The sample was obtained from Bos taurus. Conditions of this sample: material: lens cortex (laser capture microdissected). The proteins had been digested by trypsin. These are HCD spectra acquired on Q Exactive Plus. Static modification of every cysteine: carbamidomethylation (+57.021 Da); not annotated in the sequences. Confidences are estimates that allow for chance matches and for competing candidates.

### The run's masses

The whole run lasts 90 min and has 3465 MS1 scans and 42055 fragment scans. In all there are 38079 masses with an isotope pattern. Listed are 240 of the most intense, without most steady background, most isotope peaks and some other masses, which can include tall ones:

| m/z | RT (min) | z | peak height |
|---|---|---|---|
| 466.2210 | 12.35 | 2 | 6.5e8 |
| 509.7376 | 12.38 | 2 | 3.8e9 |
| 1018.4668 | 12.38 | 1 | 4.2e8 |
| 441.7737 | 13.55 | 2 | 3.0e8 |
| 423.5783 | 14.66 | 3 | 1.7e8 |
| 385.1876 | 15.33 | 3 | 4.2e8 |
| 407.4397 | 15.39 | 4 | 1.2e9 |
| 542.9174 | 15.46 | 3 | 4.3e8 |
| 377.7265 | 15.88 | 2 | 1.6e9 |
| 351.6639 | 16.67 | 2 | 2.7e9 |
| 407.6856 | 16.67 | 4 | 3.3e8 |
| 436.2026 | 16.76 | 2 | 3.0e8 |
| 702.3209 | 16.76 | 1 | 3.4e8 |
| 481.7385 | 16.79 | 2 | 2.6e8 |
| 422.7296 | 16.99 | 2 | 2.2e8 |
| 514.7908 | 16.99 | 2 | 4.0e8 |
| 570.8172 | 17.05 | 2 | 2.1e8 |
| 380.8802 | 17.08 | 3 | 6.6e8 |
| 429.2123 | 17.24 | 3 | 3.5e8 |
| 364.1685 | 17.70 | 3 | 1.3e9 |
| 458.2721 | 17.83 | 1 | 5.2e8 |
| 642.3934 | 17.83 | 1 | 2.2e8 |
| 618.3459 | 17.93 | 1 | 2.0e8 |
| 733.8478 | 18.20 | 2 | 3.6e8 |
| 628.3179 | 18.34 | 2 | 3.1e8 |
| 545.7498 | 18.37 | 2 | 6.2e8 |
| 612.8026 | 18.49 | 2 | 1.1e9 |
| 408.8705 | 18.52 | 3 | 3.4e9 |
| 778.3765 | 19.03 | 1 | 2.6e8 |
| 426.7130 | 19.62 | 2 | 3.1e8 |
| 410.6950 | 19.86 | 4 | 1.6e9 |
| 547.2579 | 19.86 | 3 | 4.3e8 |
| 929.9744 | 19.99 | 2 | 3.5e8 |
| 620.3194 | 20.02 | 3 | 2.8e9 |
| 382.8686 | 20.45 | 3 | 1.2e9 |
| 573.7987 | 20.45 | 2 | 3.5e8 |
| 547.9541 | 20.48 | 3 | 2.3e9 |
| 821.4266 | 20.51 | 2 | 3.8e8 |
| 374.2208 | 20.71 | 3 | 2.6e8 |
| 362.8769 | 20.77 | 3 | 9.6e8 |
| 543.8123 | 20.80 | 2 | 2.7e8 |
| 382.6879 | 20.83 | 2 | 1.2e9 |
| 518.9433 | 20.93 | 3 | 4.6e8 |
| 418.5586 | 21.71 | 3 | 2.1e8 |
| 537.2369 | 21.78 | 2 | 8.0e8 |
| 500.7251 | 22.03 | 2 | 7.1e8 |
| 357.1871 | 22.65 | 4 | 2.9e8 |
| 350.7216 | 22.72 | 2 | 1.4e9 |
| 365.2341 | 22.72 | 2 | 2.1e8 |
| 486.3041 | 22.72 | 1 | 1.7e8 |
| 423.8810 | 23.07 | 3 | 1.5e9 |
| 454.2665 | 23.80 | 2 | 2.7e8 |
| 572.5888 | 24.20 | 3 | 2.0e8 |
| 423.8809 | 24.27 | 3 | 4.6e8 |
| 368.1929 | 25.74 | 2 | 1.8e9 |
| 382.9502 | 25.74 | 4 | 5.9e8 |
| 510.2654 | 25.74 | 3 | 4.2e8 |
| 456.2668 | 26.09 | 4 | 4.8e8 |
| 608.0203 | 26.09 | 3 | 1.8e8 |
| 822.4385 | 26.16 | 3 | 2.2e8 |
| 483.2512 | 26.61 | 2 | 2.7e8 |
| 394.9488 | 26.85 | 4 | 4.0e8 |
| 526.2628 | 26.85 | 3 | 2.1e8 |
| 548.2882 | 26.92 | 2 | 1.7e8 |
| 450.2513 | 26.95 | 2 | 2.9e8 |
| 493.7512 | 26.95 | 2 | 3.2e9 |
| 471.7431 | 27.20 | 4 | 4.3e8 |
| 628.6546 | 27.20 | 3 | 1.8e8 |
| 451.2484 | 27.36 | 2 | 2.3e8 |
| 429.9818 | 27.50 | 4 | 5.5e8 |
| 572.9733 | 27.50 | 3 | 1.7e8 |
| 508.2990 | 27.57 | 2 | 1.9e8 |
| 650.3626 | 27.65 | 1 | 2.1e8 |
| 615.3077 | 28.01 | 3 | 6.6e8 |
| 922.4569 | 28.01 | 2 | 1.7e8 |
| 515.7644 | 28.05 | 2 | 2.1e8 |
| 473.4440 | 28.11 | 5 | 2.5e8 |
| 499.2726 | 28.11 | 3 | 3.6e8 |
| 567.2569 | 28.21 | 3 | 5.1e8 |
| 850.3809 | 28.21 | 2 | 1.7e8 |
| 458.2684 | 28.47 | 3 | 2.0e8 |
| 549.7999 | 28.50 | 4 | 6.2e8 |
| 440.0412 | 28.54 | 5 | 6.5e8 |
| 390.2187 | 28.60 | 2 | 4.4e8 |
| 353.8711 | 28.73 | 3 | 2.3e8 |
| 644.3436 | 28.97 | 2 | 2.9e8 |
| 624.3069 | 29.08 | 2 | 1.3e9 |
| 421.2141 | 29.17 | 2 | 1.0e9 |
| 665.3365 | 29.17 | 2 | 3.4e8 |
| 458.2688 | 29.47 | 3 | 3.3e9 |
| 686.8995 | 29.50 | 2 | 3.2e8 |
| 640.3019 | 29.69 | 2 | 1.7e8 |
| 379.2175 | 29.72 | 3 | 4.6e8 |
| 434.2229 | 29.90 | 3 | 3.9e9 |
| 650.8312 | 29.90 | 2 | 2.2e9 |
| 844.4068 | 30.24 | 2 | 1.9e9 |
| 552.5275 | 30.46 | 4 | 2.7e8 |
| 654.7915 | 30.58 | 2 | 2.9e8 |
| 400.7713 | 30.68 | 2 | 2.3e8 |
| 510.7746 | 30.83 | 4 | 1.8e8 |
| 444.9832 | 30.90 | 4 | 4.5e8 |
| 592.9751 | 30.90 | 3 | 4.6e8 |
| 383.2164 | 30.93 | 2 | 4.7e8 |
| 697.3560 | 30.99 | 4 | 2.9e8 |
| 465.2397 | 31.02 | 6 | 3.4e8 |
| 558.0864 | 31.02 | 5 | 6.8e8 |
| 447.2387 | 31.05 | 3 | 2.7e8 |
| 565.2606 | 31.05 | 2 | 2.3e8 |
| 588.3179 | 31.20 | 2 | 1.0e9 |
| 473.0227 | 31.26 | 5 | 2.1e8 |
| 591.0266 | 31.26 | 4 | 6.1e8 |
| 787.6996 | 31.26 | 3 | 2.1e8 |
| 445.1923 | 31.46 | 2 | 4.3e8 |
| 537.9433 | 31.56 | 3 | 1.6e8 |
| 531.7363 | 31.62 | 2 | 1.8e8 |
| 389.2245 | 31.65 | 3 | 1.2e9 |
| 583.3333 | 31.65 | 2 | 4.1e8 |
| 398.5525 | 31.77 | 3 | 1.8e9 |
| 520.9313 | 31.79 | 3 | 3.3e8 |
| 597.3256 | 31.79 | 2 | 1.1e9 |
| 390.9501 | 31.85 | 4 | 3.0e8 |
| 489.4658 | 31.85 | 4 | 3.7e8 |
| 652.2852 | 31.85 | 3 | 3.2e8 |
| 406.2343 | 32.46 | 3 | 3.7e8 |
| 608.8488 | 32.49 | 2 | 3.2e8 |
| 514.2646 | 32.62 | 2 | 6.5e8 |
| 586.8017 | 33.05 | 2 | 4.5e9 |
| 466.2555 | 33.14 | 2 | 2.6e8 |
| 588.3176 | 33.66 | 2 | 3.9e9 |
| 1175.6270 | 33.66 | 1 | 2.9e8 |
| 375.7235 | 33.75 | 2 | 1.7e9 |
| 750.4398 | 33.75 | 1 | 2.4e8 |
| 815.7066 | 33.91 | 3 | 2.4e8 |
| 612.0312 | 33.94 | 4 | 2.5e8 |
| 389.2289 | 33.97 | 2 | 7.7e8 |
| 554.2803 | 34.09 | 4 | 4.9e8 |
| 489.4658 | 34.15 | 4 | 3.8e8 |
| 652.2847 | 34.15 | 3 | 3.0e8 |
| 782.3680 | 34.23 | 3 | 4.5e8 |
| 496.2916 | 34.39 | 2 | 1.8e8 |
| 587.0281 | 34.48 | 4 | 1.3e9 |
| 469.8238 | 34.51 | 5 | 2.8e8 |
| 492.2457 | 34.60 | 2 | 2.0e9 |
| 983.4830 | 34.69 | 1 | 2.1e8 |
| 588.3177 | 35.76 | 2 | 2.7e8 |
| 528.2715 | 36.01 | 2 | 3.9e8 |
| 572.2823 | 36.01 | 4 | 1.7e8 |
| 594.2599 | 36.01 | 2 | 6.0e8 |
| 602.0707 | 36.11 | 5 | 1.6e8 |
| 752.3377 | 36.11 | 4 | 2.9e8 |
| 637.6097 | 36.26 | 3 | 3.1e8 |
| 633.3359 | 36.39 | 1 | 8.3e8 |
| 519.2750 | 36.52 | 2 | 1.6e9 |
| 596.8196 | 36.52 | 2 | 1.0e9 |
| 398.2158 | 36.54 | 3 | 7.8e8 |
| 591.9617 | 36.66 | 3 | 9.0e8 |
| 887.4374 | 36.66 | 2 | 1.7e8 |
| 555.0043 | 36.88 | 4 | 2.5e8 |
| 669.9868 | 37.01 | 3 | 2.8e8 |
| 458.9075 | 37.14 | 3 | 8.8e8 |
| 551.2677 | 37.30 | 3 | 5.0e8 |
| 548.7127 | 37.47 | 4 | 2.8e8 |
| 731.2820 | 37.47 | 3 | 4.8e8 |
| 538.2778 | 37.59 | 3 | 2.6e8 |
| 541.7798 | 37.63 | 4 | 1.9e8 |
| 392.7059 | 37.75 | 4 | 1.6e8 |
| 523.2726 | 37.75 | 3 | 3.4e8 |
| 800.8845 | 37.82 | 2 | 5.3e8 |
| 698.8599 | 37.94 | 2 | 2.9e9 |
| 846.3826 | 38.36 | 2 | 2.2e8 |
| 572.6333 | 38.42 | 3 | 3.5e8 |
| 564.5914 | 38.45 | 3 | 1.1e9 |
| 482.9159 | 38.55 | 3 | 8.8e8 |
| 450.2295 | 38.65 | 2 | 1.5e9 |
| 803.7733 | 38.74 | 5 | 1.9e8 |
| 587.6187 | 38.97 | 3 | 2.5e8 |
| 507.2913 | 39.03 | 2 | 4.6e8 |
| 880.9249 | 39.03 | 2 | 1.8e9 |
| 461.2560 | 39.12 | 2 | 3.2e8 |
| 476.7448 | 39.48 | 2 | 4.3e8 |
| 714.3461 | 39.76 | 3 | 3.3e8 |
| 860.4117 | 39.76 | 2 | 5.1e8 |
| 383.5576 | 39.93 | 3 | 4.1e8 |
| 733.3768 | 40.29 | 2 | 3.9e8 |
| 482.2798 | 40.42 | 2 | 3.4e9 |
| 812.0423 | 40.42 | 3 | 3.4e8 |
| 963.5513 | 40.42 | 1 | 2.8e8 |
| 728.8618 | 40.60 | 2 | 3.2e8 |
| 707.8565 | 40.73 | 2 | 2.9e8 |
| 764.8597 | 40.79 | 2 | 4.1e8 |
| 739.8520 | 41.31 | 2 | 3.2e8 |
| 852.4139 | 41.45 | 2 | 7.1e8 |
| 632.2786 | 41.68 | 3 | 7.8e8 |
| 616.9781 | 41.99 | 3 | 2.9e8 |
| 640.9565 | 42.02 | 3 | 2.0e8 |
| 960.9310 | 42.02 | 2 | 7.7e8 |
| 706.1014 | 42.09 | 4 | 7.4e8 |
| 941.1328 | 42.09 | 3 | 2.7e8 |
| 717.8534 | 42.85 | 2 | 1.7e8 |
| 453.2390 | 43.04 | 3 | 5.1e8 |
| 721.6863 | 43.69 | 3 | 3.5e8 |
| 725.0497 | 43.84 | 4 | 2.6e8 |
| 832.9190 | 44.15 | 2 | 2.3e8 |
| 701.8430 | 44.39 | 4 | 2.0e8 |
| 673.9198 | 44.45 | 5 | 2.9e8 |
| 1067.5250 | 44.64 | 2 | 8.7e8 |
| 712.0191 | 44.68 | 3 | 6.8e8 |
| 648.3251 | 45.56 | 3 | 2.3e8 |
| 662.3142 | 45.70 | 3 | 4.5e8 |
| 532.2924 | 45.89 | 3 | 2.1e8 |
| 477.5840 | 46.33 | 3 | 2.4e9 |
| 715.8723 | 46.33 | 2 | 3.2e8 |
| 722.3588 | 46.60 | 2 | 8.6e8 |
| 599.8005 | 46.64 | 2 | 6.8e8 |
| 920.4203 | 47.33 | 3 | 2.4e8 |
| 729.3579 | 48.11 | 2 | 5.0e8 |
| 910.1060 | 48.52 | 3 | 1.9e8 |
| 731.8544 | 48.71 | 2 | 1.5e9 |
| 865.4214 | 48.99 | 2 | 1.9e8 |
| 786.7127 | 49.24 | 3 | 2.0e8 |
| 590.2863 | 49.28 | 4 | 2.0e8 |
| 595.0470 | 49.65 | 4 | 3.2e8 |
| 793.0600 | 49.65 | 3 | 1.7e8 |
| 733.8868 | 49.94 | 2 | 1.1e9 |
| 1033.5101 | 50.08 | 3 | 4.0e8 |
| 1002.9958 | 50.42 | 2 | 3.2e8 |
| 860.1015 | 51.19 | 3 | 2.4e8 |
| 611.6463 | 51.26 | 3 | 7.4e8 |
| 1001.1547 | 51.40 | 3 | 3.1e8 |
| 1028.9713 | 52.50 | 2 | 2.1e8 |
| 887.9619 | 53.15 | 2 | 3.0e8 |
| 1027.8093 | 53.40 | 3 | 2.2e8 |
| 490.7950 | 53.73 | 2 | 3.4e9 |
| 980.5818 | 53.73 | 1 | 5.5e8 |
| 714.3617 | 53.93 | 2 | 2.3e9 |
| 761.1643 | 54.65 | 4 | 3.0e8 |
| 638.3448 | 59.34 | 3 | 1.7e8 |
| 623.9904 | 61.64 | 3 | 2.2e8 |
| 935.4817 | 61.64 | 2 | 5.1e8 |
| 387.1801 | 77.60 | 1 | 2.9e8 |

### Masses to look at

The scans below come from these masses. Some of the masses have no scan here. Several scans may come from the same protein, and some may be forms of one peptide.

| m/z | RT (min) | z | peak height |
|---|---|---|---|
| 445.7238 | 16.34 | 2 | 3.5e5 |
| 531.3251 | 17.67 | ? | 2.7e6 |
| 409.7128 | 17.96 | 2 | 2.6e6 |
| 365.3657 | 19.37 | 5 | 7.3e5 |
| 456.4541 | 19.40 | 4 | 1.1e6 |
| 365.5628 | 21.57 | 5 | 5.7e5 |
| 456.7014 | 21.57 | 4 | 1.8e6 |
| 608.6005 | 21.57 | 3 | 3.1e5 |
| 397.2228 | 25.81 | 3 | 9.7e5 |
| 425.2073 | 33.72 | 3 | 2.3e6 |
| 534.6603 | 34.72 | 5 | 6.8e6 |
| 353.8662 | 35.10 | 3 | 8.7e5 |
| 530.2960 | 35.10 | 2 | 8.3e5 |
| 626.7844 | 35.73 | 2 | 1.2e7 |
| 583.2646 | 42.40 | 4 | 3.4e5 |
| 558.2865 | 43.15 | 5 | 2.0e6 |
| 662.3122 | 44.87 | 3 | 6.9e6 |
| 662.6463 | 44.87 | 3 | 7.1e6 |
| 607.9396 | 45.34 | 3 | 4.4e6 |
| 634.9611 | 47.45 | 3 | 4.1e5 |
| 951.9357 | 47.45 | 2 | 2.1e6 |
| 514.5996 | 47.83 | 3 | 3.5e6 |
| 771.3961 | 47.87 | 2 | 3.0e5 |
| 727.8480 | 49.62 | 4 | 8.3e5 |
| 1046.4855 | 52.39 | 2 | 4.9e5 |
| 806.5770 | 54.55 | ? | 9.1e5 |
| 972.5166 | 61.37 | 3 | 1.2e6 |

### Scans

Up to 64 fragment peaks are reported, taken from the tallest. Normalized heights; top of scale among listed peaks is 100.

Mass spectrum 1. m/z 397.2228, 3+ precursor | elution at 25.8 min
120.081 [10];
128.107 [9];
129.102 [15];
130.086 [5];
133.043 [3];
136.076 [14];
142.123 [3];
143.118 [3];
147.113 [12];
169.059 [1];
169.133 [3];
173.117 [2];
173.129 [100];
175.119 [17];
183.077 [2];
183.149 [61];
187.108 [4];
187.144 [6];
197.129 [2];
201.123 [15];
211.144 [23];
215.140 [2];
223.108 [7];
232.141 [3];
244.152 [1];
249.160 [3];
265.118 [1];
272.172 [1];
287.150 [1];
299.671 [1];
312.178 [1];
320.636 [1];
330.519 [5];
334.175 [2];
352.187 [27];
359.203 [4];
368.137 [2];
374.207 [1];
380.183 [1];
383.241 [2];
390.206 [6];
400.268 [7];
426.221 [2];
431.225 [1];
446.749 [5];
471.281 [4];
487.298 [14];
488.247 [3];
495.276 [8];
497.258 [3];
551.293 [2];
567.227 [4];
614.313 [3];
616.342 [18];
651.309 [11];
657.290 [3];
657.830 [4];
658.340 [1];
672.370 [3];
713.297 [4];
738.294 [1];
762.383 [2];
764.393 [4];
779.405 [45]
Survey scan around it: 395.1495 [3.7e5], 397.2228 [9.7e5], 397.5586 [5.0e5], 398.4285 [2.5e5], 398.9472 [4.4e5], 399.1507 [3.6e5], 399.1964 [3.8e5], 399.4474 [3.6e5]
Identified fragments: 129.102: y1-H2O | 130.086: y1-NH3 | 136.076: imm. Y | 147.113: y1 | 169.133: VP-CO internal | 173.129: a2 | 183.149: PL-CO internal | 197.129: VP internal | 201.123: b2 | 211.144: PL internal | 244.152: y4^2 | 299.671: y5-H2O^2 | 330.519: y8^3 | 374.207: PLY internal | 383.241: y3-NH3 | 390.206: y6^2 | 400.268: y3 | 446.749: y7^2 | 487.298: y4 | 495.276: y8^2 | 616.342: y5 | 762.383: y6-NH3 | 779.405: y6
Proposed peptide: TVPLYESPRK - 0.99
Protein: DNA damage-binding protein 1 (DDB1, A1A4K3)

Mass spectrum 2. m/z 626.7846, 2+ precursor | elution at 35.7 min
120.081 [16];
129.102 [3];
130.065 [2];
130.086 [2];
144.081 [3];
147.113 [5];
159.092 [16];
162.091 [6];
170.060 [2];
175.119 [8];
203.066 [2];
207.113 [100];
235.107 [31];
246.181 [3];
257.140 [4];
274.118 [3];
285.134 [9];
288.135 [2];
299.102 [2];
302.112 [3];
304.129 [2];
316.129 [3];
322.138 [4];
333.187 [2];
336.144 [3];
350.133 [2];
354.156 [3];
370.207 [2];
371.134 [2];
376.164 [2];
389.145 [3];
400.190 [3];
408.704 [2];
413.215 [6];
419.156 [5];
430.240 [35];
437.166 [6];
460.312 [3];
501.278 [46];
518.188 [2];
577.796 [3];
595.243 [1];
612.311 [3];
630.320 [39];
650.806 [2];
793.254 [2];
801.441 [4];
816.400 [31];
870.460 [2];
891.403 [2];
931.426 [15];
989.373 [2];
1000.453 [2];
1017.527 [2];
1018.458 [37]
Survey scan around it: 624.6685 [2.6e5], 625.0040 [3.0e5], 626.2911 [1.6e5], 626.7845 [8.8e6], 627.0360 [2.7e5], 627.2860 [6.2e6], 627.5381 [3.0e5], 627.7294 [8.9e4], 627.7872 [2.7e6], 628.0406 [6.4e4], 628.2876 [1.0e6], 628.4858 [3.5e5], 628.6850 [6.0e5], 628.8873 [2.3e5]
Identified fragments: 120.081: imm. F | 159.092: imm. W | 175.119: y1 | 203.066: SD internal | 207.113: a2 | 235.107: b2 | 274.118: DW-CO internal | 288.135: WE-CO internal | 302.112: DW internal | 304.129: b3-H2O | 316.129: WE internal | 322.138: b3 | 333.187: y3 | 350.133: FSD internal | 371.134: SDW-H2O internal | 389.145: SDW internal | 400.190: y7-NH3^2 | 408.704: y7^2 | 413.215: y4-NH3 | 419.156: b4-H2O | 430.240: y4 | 437.166: b4 | 501.278: y5 | 518.188: SDWE internal | 612.311: y6-H2O | 630.320: y6 | 816.400: y7 | 931.426: y8 | 1000.453: y9-H2O | 1018.458: y9
Proposed peptide: SFSDWEAPSAR - 0.99
Protein: Gamma-crystallin N (CRYGN, A0AAA9SAW0)

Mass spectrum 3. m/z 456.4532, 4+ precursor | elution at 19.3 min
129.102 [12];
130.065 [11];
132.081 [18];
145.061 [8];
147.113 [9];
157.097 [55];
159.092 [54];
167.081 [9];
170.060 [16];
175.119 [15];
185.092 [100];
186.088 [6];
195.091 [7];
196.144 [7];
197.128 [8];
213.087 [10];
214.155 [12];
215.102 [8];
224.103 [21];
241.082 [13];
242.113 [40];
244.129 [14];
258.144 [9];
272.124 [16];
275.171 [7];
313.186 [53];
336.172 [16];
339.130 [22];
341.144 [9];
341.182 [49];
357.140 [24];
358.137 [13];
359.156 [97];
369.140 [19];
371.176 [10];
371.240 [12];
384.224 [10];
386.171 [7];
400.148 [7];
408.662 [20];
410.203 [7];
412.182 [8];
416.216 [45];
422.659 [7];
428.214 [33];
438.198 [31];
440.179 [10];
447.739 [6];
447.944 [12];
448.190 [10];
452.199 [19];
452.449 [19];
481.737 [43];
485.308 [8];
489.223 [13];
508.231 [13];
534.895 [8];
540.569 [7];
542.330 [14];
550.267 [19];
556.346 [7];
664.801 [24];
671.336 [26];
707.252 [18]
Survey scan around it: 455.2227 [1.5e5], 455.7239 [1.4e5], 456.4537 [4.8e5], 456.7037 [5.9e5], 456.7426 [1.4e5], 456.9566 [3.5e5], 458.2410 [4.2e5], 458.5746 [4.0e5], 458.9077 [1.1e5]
Identified fragments: 159.092: imm. W | 175.119: y1 | 371.240: y3 | 416.216: y7^2 | 422.659: b7-NH3^2 | 452.199: prec-NH3^4 | 452.449: prec-NH3^4 13C | 481.737: y8^2 | 489.223: y12^3 | 508.231: y13^3 | 550.267: y9^2 | 664.801: y11^2 | 707.252: b6-NH3
Proposed peptide: WNGHNDHMGSCRPVR - 0.95
Protein: Gamma-crystallin N (CRYGN, A0AAA9SAW0)

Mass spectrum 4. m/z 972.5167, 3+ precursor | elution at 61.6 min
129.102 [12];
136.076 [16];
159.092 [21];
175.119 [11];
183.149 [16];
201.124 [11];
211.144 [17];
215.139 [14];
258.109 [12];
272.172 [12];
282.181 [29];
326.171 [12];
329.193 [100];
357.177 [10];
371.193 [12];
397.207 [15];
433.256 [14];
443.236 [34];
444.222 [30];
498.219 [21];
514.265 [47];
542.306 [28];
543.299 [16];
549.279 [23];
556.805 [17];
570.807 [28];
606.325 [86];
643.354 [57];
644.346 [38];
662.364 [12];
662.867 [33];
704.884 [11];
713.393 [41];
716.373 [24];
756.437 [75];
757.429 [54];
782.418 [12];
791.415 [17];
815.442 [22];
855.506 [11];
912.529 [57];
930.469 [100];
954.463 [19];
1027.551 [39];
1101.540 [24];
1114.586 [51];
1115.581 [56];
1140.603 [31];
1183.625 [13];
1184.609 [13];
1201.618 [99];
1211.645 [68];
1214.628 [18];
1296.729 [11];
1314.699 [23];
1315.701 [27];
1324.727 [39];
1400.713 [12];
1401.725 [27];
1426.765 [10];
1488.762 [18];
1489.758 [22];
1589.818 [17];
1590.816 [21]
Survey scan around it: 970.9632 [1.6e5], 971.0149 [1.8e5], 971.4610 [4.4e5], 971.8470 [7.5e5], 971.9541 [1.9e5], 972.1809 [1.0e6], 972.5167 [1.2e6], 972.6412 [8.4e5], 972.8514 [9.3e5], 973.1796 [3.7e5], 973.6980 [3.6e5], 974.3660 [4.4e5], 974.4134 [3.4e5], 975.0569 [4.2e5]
Identified fragments: none
Proposed peptide: no peptide assigned
Part of the spectrum fits: YRIPADVDPLAITSSLSSDGVLTVNGPR (3+, m/z 971.85): 175.119: y1 | 272.172: y2 | 329.193: y3 | 433.256: b3 | 443.236: y4 | 542.306: y5 | 643.354: y6 | 716.373: b6 | 756.437: y7 | 815.442: b7 | 855.506: y8 | 912.529: y9 | 930.469: b8 | 1027.551: y10 | 1114.586: y11 | 1140.603: b10 | 1201.618: y12 | 1211.645: b11 | 1314.699: y13 | 1324.727: b12 | 1401.725: y14 | 1488.762: y15 | 1589.818: y16

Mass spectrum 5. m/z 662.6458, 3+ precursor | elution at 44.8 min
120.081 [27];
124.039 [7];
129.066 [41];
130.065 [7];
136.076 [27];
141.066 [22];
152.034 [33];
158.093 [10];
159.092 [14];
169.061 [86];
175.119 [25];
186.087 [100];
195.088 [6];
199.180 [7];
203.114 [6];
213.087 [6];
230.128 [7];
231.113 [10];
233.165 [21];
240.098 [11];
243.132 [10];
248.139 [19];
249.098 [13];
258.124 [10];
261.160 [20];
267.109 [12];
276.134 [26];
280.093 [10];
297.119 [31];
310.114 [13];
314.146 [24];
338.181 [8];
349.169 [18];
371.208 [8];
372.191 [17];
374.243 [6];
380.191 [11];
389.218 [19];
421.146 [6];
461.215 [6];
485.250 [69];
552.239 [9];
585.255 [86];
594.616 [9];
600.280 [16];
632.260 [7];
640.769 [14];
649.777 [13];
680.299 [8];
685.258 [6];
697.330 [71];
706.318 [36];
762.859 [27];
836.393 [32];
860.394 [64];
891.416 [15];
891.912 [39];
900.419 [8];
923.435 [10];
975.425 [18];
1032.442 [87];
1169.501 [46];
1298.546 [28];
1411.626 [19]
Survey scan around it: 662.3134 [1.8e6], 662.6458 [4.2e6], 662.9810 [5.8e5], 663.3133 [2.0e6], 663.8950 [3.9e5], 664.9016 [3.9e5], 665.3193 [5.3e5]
Identified fragments: 120.081: imm. F | 136.076: imm. Y | 158.093: a2 | 169.061: b2-NH3 | 175.119: y1 | 186.087: b2 | 195.088: HG internal | 213.087: PD internal | 233.165: FI-CO internal | 243.132: y3^2 | 248.139: QF-CO internal | 249.098: EH-H2O internal | 261.160: FI internal | 267.109: EH internal | 276.134: QF internal | 297.119: b3-NH3 | 310.114: HGD internal | 314.146: b3 | 338.181: y2 | 349.169: y5^2 | 374.243: FIL internal | 380.191: LEH internal | 389.218: QFI internal | 461.215: b4 | 485.250: y3 | 585.255: y9^2 | 600.280: y4 | 640.769: y10-H2O^2 | 649.777: y10^2 | 680.299: y5-NH3 | 697.330: y5 | 706.318: y11^2 | 762.859: y12^2 | 836.393: y13^2 | 860.394: y6 | 891.416: y14-H2O^2 | 891.912: y14-NH3^2 | 900.419: y14^2 | 975.425: y7 | 1032.442: y8 | 1169.501: y9 | 1298.546: y10 | 1411.626: y11
Proposed peptide: GQQFILEHGDYPDFYR with an M+1 precursor - 0.99
Protein: Gamma-crystallin N (CRYGN, A0AAA9SAW0)

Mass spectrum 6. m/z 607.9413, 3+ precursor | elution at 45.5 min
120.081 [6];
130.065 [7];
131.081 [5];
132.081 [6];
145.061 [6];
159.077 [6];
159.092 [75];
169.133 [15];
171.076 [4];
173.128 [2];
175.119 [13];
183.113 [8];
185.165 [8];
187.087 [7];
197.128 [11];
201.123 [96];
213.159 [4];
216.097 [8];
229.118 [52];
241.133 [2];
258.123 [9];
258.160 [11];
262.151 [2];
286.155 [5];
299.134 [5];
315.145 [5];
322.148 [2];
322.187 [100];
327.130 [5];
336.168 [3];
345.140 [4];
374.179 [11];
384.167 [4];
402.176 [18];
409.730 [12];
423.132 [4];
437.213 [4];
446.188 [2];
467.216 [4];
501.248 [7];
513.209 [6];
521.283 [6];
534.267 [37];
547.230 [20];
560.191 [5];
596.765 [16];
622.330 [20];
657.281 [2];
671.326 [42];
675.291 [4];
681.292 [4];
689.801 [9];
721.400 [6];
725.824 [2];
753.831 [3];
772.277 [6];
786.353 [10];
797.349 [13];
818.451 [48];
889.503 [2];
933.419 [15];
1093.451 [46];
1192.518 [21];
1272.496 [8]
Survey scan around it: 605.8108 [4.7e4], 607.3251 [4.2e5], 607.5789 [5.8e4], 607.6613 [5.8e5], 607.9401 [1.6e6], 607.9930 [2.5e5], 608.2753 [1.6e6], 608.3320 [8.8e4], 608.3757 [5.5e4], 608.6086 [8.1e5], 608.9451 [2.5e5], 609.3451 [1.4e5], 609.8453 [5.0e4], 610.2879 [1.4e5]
Identified fragments: 120.081: imm. F | 145.061: SG internal | 159.092: imm. W | 175.119: y1 | 201.123: a2 | 216.097: SGA internal | 229.118: b2 | 258.123: AW internal | 258.160: WV-CO internal | 286.155: WV internal | 315.145: GAW internal | 322.187: y2 | 336.168: y5^2 | 345.140: ESGA internal | 402.176: SGAW internal | 423.132: CFD internal | 437.213: y3 | 446.188: WVC internal | 467.216: y7^2 | 534.267: y4 | 547.230: y8^2 | 560.191: CFDH internal | 596.765: y9^2 | 671.326: y5 | 681.292: y10-NH3^2 | 689.801: y10^2 | 753.831: y12^2 | 786.353: y6 | 797.349: y13^2 | 933.419: y7 | 1093.451: y8 | 1192.518: y9
Proposed peptide: VESGAWVCFDHPDFR - 0.99
Protein: Gamma-crystallin N (CRYGN, A0AAA9SAW0)
Probably mixed in: SATQSAEITIPVTFQAR (3+, m/z 607.32): 159.077: b2 | 521.283: y4 | 622.330: y5 | 675.291: b7 | 721.400: y6 | 818.451: y7

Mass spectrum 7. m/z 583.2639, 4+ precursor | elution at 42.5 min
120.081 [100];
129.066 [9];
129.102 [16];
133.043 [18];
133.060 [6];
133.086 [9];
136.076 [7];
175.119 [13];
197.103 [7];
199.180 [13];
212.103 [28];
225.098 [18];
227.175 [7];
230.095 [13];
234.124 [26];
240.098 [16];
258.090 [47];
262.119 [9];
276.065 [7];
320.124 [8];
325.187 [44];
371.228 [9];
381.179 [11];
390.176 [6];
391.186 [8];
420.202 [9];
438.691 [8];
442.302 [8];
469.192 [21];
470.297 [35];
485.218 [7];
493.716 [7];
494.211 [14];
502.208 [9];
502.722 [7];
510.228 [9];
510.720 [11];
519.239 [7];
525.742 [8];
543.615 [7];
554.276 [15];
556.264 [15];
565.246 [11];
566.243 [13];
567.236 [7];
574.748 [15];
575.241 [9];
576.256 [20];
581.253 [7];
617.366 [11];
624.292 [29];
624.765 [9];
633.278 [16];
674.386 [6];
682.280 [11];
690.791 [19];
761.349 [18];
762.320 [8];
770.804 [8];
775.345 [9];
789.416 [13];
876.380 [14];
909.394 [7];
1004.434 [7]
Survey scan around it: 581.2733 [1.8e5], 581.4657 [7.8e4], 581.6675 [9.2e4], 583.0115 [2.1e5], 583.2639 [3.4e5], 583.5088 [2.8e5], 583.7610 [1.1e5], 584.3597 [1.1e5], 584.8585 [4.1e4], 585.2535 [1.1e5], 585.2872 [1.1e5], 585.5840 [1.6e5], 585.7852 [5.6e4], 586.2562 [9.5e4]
Identified fragments: 120.081: imm. F | 133.043: imm. C(cam) | 175.119: y1 | 234.124: NF-CO internal | 262.119: NF internal | 276.065: DC internal | 320.124: FGD internal | 371.228: b3 | 381.179: y6^2 | 390.176: NFQ internal | 420.202: y3 | 438.691: y7^2 | 442.302: a4 | 470.297: b4 | 493.716: y8-H2O^2 | 494.211: y8-NH3^2 | 502.722: y8^2 | 576.256: y9^2 | 581.253: b10-NH3^2 | 617.366: b5 | 624.292: y5 | 624.765: y10-NH3^2 | 633.278: y10^2 | 674.386: b6 | 682.280: y11-NH3^2 | 690.791: y11^2 | 761.349: y6 | 770.804: y12^2 | 789.416: b7 | 876.380: y7 | 1004.434: y8
Proposed peptide: KLEVFGDCDNFQDHGFMNR with an M+1 precursor - 0.90
Protein: Gamma-crystallin N (CRYGN, A0AAA9SAW0)

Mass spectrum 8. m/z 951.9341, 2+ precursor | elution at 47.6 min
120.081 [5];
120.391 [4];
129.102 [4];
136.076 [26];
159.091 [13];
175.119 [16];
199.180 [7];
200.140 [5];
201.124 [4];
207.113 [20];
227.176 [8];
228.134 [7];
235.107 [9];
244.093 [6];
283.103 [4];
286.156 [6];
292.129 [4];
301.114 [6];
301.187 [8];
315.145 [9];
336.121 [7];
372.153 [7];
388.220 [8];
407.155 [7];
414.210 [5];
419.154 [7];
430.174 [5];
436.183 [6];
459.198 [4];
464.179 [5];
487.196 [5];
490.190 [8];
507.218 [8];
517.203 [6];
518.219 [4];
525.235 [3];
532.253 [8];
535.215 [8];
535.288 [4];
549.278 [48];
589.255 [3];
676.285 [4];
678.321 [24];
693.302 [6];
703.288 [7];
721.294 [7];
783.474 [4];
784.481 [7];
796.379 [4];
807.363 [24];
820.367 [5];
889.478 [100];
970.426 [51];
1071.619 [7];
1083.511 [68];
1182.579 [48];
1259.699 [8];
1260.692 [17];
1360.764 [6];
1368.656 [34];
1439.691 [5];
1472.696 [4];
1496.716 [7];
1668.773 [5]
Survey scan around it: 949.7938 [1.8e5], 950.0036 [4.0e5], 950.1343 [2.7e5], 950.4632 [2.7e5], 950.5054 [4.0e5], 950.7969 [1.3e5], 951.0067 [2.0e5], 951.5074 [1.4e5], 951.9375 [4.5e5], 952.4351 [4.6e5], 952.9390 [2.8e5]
Identified fragments: 136.076: imm. Y | 159.091: imm. W | 175.119: y1 | 207.113: a2 | 235.107: b2 | 244.093: DGA internal | 286.156: WV internal | 292.129: b3 | 301.114: GDGA internal | 315.145: GAW internal | 336.121: YGD internal | 407.155: b4 | 430.174: DGAW internal | 436.183: a5 | 464.179: b5 | 507.218: a6 | 517.203: b6-H2O | 532.253: y4-NH3 | 535.215: b6 | 549.278: y4 | 678.321: y5 | 693.302: a7 | 703.288: b7-H2O | 721.294: b7 | 807.363: y6 | 820.367: b8 | 970.426: y7 | 1083.511: y8 | 1182.579: y9 | 1368.656: y10 | 1439.691: y11 | 1496.716: y12 | 1668.773: y14
Proposed peptide: AYGDGAWVLYEEPNYR - 0.99
Protein: Gamma-crystallin N (CRYGN, A0AAA9SAW0)

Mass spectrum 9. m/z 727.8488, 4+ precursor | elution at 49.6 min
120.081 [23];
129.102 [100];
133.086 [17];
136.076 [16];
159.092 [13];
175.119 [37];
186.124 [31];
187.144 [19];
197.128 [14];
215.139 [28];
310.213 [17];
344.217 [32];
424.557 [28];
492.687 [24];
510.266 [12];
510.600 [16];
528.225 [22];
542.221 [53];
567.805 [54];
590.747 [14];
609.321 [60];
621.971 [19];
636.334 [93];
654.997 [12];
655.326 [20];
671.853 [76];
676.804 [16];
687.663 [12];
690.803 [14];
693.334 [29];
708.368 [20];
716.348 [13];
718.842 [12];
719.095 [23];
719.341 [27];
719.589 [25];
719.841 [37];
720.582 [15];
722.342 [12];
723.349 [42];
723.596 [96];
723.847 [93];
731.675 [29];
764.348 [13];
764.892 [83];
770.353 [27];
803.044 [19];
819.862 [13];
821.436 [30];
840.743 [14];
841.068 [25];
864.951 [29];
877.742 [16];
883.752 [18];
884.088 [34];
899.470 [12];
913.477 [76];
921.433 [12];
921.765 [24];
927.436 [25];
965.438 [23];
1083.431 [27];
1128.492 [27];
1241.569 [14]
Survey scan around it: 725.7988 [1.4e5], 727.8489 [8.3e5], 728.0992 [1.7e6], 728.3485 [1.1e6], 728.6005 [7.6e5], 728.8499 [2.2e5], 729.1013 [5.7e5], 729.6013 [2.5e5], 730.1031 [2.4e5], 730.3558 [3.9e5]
Identified fragments: none
Proposed peptide: unknown

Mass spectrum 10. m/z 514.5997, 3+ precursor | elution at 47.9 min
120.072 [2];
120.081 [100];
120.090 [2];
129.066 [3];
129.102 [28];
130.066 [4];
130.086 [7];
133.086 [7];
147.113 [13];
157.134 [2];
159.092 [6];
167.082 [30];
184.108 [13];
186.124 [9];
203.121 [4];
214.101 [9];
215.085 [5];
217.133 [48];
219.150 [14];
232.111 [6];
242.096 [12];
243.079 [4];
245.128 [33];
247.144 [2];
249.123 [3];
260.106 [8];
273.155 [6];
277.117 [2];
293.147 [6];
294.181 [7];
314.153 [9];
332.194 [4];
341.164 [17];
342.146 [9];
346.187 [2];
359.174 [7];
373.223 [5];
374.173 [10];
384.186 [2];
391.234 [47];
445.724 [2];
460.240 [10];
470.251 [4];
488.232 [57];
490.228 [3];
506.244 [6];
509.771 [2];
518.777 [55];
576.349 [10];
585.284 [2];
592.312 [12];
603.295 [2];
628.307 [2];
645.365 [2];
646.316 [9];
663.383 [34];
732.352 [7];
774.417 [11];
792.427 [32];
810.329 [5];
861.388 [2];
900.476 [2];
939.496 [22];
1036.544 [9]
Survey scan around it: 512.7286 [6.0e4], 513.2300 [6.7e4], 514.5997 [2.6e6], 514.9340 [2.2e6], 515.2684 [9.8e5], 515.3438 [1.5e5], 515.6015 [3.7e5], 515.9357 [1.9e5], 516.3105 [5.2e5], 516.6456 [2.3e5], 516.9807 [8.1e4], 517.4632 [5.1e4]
Identified fragments: 120.081: imm. F | 129.102: y1-H2O | 130.086: y1-NH3 | 147.113: y1 | 186.124: GK internal | 217.133: FP-CO internal | 219.150: VF-CO internal | 232.111: a2 | 242.096: b2-H2O | 243.079: b2-NH3 | 245.128: FP internal | 247.144: VF internal | 249.123: FE-CO internal | 260.106: b2 | 273.155: SGK internal | 277.117: FE internal | 294.181: y2 | 332.194: y6^2 | 341.164: b3-H2O | 342.146: b3-NH3 | 359.174: b3 | 373.223: y3-H2O | 374.173: PFE internal | 391.234: y3 | 470.251: y8^2 | 488.232: b4-H2O | 506.244: b4 | 509.771: y9-H2O^2 | 518.777: y9^2 | 576.349: y5 | 585.284: b5-H2O | 592.312: y10^2 | 603.295: b5 | 646.316: PFESGK internal | 663.383: y6 | 732.352: b6-H2O | 774.417: y7-H2O | 792.427: y7 | 939.496: y8 | 1036.544: y9
Proposed peptide: QMVFPFESGKPFK - 0.99
Protein: Galectin (LGALS3, A6QLZ0)

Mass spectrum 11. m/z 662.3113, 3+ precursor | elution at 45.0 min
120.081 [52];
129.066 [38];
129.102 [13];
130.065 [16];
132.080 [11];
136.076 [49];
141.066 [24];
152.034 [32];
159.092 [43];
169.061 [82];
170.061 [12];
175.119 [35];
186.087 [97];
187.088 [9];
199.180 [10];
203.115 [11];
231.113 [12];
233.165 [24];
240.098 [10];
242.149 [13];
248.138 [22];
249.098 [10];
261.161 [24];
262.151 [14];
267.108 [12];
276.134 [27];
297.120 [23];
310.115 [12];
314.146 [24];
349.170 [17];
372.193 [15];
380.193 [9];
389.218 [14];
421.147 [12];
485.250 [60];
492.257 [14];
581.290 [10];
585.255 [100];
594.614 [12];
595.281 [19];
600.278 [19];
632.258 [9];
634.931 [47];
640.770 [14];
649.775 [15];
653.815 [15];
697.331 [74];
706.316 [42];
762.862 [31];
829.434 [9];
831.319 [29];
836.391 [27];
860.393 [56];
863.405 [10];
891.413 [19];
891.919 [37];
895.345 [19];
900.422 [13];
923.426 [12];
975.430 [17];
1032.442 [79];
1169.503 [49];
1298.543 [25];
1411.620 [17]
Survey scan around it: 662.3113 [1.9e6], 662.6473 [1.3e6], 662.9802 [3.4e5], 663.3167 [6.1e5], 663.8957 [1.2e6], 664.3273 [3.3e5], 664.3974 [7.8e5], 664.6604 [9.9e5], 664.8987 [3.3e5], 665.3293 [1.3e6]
Identified fragments: 120.081: imm. F | 136.076: imm. Y | 169.061: b2-NH3 | 175.119: y1 | 186.087: b2 | 233.165: FI-CO internal | 248.138: QF-CO internal | 249.098: EH-H2O internal | 261.161: FI internal | 267.108: EH internal | 276.134: QF internal | 297.120: b3-NH3 | 310.115: HGD internal | 314.146: b3 | 349.170: y5^2 | 380.193: LEH internal | 389.218: QFI internal | 485.250: y3 | 585.255: y9^2 | 600.278: y4 | 640.770: y10-H2O^2 | 649.775: y10^2 | 697.331: y5 | 706.316: y11^2 | 762.862: y12^2 | 836.391: y13^2 | 860.393: y6 | 891.413: y14-H2O^2 | 891.919: y14-H2O^2 13C | 900.422: y14^2 | 975.430: y7 | 1032.442: y8 | 1169.503: y9 | 1298.543: y10 | 1411.620: y11
Proposed peptide: GQQFILEHGDYPDFYR - 0.99
Protein: Gamma-crystallin N (CRYGN, A0AAA9SAW0)

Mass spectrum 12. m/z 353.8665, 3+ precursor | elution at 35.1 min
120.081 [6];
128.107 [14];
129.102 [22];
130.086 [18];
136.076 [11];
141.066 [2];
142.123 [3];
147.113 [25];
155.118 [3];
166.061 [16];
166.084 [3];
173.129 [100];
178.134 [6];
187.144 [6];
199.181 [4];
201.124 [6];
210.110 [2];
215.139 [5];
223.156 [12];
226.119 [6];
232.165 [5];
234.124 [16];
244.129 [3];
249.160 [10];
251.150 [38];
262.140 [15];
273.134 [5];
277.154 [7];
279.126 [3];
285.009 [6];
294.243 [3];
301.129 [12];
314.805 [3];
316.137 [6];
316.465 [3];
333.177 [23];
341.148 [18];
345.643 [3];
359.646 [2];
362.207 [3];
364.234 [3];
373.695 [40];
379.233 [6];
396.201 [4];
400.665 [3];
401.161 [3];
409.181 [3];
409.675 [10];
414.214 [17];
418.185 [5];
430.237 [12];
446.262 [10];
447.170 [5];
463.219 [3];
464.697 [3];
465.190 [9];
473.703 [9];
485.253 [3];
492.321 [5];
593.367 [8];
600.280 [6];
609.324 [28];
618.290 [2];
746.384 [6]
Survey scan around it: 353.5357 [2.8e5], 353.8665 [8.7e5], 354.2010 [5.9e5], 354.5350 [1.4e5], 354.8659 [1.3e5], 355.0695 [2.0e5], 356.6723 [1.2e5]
Identified fragments: 129.102: y1-H2O | 130.086: y1-NH3 | 136.076: imm. Y | 147.113: y1 | 173.129: a2 | 201.124: b2 | 223.156: LH-CO internal | 244.129: y2-H2O | 249.160: YI-CO internal | 251.150: LH internal | 262.140: y2 | 273.134: HY-CO internal | 277.154: YI internal | 301.129: HY internal | 333.177: y3 | 364.234: ILH internal | 373.695: y6^2 | 414.214: LHY internal | 430.237: y7^2 | 446.262: y4 | 463.219: YIAD internal | 485.253: HYIA internal | 609.324: y5 | 746.384: y6
Proposed peptide: SILHYIADK - 0.99
Protein: Glutathione S-transferase A4 (GSTA4, Q5E9G0)

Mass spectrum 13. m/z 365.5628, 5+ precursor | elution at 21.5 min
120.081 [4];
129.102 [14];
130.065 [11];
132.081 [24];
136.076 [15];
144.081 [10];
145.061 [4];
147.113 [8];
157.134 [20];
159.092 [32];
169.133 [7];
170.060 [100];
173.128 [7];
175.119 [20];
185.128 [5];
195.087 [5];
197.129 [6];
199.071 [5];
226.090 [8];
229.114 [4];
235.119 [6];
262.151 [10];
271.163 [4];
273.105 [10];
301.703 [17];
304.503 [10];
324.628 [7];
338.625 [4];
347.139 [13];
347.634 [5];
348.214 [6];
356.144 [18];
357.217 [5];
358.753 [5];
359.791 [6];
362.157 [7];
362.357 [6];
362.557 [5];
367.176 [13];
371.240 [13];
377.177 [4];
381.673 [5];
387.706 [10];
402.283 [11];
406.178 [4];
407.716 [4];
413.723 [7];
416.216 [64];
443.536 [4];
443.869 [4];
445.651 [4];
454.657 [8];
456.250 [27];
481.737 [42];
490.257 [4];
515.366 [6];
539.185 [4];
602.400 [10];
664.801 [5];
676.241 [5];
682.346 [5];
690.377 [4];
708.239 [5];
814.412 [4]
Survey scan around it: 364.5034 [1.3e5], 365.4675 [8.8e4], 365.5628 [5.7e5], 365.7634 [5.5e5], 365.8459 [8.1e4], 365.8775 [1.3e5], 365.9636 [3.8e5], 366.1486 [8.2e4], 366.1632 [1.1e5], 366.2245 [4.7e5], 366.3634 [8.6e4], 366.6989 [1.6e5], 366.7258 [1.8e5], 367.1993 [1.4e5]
Compared with scan 3, the neutral mass is about 0.99 Da heavier. The peaks in common include that scan's y1, y3, y7^2, y8^2 and y11^2.
Identified fragments: 159.092: imm. W | 175.119: y1 | 362.157: prec-NH3^5 | 362.357: prec-NH3^5 13C | 362.557: prec-NH3^5 13C2 | 367.176: y9^3 | 371.240: y3 | 387.706: y6^2 | 416.216: y7^2 | 443.536: y11^3 | 443.869: y11^3 13C | 481.737: y8^2 | 664.801: y11^2 | 708.239: b6-NH3
Proposed peptide: WN[Deamidated]GHNDHMGSCRPVR - 0.90
Protein: Gamma-crystallin N (CRYGN, A0AAA9SAW0)

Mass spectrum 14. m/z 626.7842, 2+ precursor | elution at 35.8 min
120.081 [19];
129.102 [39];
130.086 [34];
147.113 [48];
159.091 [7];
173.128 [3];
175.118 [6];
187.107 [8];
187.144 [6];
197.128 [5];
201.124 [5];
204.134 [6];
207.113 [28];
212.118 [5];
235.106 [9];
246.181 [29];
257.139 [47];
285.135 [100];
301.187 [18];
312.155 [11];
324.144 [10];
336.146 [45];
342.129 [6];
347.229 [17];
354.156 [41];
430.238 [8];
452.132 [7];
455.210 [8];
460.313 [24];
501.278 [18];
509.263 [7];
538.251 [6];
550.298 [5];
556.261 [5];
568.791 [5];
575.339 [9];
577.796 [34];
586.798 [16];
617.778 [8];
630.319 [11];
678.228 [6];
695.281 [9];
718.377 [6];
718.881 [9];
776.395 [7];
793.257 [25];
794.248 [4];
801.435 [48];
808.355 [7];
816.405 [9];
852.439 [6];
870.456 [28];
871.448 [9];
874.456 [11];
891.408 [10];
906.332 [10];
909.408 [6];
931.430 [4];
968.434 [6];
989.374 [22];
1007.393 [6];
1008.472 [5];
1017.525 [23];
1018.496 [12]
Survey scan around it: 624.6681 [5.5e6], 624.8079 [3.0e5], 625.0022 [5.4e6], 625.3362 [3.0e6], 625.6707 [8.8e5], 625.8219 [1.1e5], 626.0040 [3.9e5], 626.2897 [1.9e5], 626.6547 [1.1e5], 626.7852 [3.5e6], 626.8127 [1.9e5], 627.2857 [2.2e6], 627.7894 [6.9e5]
The same precursor as scan 2 and at about the same time. Recurring here: that scan's b2, y1, y4, y5, y6, y7 and y8.
Identified fragments: 120.081: imm. F | 159.091: imm. W | 175.118: y1 | 207.113: a2 | 235.106: b2 | 430.238: y4 | 501.278: y5 | 617.778: prec-H2O^2 | 630.319: y6 | 816.405: y7 | 931.430: y8 | 1007.393: b9
Proposed peptide: SFSDWEAPSAR - 0.90
Protein: Gamma-crystallin N (CRYGN, A0AAA9SAW0)

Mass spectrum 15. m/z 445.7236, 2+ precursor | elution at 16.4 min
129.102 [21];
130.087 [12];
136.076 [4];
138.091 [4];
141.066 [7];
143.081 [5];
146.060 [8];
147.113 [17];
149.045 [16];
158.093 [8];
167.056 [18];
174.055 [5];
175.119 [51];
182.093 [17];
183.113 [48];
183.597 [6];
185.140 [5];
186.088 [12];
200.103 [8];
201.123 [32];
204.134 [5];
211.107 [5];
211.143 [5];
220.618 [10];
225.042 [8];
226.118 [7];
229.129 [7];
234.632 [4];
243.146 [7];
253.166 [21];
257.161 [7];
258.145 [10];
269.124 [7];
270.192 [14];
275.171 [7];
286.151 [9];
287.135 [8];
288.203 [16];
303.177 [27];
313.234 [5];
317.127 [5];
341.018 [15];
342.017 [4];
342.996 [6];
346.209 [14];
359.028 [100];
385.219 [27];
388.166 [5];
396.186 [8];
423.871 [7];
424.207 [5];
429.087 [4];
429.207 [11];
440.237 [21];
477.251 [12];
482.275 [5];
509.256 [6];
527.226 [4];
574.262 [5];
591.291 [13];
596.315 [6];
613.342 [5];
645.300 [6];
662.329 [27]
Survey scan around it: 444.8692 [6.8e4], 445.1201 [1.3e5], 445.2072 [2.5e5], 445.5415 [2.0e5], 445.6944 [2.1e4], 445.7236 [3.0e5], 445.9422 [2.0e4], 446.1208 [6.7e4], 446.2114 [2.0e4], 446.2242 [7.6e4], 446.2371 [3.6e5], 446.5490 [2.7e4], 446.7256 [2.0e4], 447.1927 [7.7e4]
Identified fragments: 129.102: y1-H2O | 130.087: y1-NH3 | 147.113: y1 | 201.123: a2 | 211.107: b2-H2O | 257.161: y2-H2O | 258.145: y2-NH3 | 275.171: y2 | 317.127: ANM internal | 346.209: y3 | 388.166: ANMA internal | 396.186: b4-H2O | 477.251: y4 | 527.226: b5-H2O | 574.262: y5-NH3 | 591.291: y5 | 645.300: y6-NH3 | 662.329: y6
Proposed peptide: EVANMAQK - 0.99
Protein: Glutathione S-transferase A4 (GSTA4, Q5E9G0)

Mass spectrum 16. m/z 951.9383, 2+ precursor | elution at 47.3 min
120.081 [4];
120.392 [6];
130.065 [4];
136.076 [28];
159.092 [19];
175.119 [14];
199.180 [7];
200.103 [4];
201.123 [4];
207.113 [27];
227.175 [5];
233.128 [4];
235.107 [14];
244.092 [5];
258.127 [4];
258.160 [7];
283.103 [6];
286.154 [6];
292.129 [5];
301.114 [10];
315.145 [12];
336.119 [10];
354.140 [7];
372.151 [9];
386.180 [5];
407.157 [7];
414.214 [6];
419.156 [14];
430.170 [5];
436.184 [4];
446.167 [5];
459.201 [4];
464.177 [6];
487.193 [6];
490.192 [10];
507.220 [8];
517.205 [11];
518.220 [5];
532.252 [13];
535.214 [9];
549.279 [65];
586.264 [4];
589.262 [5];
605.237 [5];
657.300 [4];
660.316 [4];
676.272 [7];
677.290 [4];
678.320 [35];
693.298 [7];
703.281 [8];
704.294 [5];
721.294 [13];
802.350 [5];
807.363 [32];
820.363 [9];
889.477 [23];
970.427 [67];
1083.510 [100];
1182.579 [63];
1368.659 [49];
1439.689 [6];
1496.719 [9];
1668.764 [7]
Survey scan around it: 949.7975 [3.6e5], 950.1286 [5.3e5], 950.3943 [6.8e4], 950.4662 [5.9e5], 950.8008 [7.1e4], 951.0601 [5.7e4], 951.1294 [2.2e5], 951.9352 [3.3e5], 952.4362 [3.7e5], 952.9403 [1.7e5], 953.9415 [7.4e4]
Same precursor as scan 8 and at about the same time. Shared peaks include scan 8's y6, y7, y8, y9, y10, y11, y12 and y14.
Identified fragments: 136.076: imm. Y | 159.092: imm. W | 175.119: y1 | 207.113: a2 | 235.107: b2 | 244.092: DGA internal | 258.160: WV-CO internal | 286.154: WV internal | 292.129: b3 | 301.114: GDGA internal | 315.145: GAW internal | 336.119: YGD internal | 407.157: b4 | 414.214: GAWV internal | 430.170: DGAW internal | 436.184: a5 | 446.167: b5-H2O | 464.177: b5 | 507.220: a6 | 517.205: b6-H2O | 532.252: y4-NH3 | 535.214: b6 | 549.279: y4 | 660.316: y5-H2O | 678.320: y5 | 693.298: a7 | 703.281: b7-H2O | 721.294: b7 | 802.350: b8-H2O | 807.363: y6 | 820.363: b8 | 970.427: y7 | 1083.510: y8 | 1182.579: y9 | 1368.659: y10 | 1439.689: y11 | 1496.719: y12 | 1668.764: y14
Proposed peptide: AYGDGAWVLYEEPNYR - 0.99
Protein: Gamma-crystallin N (CRYGN, A0AAA9SAW0)

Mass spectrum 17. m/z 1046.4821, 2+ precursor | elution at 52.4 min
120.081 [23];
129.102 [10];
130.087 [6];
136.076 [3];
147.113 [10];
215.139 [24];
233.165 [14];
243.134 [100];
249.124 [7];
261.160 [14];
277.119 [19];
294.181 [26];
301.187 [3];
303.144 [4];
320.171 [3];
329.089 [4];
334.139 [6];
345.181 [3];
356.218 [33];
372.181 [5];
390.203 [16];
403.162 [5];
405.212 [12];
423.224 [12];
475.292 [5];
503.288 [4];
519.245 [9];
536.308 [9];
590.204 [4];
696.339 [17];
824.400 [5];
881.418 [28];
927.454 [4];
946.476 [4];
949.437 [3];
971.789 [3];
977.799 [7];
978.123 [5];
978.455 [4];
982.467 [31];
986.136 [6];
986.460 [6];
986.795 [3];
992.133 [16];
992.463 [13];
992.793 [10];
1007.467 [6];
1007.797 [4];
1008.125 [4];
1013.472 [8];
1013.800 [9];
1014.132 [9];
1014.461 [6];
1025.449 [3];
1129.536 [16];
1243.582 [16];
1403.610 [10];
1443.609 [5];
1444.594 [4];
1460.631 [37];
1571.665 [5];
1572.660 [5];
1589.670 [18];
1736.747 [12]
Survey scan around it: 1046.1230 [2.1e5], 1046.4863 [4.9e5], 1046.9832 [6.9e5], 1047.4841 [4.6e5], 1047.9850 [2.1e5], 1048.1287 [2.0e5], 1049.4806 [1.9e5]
Identified fragments: 120.081: imm. F | 129.102: y1-H2O | 130.087: y1-NH3 | 147.113: y1 | 215.139: a2 | 233.165: IF-CO internal | 243.134: b2 | 249.124: FT internal | 261.160: IF internal | 277.119: FE internal | 294.181: y2 | 334.139: FEG internal | 356.218: b3 | 390.203: EIF internal | 403.162: CLE internal | 405.212: y3-H2O | 423.224: y3 | 475.292: a4 | 503.288: b4 | 519.245: EIFE internal | 536.308: y4 | 696.339: y5 | 824.400: y6 | 881.418: y7 | 982.467: y8 | 1129.536: y9 | 1243.582: y10 | 1403.610: y11 | 1443.609: y12-NH3 | 1460.631: y12 | 1571.665: y13-H2O | 1572.660: y13-NH3 | 1589.670: y13 | 1736.747: y14
Proposed peptide: LEIFEGCNFTGQCLEFK - 0.99
Protein: Gamma-crystallin N (CRYGN, A0AAA9SAW0)

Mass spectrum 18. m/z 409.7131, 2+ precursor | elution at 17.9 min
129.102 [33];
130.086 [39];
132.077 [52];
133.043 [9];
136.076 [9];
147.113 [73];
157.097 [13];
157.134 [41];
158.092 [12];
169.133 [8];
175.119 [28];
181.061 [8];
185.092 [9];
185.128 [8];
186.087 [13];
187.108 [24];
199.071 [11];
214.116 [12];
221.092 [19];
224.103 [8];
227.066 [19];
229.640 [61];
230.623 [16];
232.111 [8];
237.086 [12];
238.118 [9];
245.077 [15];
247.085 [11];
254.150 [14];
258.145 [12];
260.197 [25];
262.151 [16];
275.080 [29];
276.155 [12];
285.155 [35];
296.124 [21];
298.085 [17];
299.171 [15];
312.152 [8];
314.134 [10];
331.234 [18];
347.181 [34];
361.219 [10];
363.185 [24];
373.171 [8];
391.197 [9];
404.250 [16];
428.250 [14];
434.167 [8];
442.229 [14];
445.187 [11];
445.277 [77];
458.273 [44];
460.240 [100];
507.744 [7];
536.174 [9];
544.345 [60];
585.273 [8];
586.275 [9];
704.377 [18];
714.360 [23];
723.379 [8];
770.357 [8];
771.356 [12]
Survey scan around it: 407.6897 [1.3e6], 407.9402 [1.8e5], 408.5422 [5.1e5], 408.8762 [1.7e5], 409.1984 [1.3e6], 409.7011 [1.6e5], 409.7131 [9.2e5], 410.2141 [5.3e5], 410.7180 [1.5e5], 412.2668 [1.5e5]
Identified fragments: 129.102: y1-H2O | 130.086: y1-NH3 | 133.043: imm. C(cam) | 147.113: y1 | 247.085: a2 | 260.197: y2 | 275.080: b2 | 285.155: VNA internal | 299.171: NAI internal | 331.234: y3 | 428.250: y4-NH3 | 445.187: CVNA internal | 445.277: y4 | 544.345: y5 | 704.377: y6
Proposed peptide: NCVNAIK - 0.99
Protein: Gamma-crystallin N (CRYGN, A0AAA9SAW0)

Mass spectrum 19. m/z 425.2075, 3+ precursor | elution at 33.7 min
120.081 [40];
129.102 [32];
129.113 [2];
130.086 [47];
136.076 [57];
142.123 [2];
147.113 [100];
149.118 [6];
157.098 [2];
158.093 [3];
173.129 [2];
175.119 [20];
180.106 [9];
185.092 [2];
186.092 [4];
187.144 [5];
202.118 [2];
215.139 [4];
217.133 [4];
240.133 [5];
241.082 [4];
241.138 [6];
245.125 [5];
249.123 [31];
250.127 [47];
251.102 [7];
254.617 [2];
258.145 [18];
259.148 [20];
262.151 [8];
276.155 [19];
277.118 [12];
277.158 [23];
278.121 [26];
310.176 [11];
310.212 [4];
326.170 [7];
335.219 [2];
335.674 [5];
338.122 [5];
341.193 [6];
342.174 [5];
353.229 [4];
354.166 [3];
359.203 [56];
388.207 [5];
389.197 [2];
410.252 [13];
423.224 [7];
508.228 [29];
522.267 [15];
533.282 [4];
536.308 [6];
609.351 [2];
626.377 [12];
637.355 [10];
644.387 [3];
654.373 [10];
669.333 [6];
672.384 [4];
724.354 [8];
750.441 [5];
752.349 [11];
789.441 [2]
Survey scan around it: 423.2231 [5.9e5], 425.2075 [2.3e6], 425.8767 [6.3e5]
Identified fragments: 120.081: imm. F | 129.113: imm. R | 158.093: y1-NH3 | 175.119: y1 | 335.674: y5^2 | 533.282: y4
Proposed peptide: GNDVAFHFNPR - 0.25 / KYEEERYEK - 0.05 / other - 0.70
Different peptides fit this precursor.
Protein: Galectin (LGALS3, A6QLZ0), if the peptide is right

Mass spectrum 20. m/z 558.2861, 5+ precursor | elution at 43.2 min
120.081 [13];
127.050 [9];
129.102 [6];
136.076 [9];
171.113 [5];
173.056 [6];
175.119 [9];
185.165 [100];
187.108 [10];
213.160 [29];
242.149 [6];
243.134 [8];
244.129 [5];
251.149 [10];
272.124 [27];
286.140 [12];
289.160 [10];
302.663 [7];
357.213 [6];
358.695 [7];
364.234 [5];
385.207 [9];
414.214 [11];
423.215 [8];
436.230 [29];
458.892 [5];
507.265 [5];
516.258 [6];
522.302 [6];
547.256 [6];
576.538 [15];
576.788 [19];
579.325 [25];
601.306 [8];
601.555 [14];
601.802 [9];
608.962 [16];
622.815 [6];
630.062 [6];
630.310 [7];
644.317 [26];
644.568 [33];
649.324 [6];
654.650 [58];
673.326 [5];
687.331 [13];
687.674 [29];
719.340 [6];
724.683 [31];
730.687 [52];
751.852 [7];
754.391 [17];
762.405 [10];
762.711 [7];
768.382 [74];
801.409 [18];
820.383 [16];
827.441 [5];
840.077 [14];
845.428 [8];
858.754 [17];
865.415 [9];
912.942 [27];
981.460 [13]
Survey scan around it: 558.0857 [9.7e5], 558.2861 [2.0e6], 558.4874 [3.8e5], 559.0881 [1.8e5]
Identified fragments: none
Proposed peptide: no reliable match

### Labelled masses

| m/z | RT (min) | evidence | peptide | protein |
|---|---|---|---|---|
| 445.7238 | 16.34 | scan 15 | EVANMAQK | GSTA4 |
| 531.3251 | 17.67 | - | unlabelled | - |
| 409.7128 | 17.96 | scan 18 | NCVNAIK | CRYGN |
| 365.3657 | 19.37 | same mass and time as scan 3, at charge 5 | WNGHNDHMGSCRPVR | CRYGN |
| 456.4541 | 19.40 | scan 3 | WNGHNDHMGSCRPVR | CRYGN |
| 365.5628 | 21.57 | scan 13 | WN[Deamidated]GHNDHMGSCRPVR | CRYGN |
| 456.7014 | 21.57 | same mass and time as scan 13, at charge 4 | WN[Deamidated]GHNDHMGSCRPVR | CRYGN |
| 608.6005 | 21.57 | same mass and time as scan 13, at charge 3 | WN[Deamidated]GHNDHMGSCRPVR | CRYGN |
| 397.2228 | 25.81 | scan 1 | TVPLYESPRK | DDB1 |
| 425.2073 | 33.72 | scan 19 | GNDVAFHFNPR (only a guess) | LGALS3, if the peptide is right |
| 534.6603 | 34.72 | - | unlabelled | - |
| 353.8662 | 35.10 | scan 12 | SILHYIADK | GSTA4 |
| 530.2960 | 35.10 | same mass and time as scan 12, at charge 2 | SILHYIADK | GSTA4 |
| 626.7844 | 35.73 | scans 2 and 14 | SFSDWEAPSAR | CRYGN |
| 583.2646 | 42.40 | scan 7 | KLEVFGDCDNFQDHGFMNR with an M+1 precursor | CRYGN |
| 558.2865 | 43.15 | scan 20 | unlabelled | - |
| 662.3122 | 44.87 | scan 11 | GQQFILEHGDYPDFYR | CRYGN |
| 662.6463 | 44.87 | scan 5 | GQQFILEHGDYPDFYR with an M+1 precursor | CRYGN |
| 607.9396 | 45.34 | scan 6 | VESGAWVCFDHPDFR | CRYGN |
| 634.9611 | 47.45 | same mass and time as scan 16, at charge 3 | AYGDGAWVLYEEPNYR | CRYGN |
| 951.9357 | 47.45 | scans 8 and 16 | AYGDGAWVLYEEPNYR | CRYGN |
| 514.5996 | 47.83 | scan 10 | QMVFPFESGKPFK | LGALS3 |
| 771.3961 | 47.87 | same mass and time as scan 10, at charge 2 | QMVFPFESGKPFK | LGALS3 |
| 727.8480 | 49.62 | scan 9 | unlabelled | - |
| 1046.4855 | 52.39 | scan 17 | LEIFEGCNFTGQCLEFK | CRYGN |
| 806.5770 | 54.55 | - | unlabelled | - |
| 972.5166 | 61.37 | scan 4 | unlabelled | - |

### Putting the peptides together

- Scans 2, 3, 5, 6, 7, 8, 11, 13, 14, 16, 17 and 18: 8 peptides of Gamma-crystallin N (CRYGN, A0AAA9SAW0). These scans cover residues 22-40, 46-91, 99-115, 129-151 and 164-174 of its 184 residues.
- Scans 12 and 15: 2 peptides of Glutathione S-transferase A4 (GSTA4, Q5E9G0). These scans cover residues 70-78 and 120-127 of its 222 residues.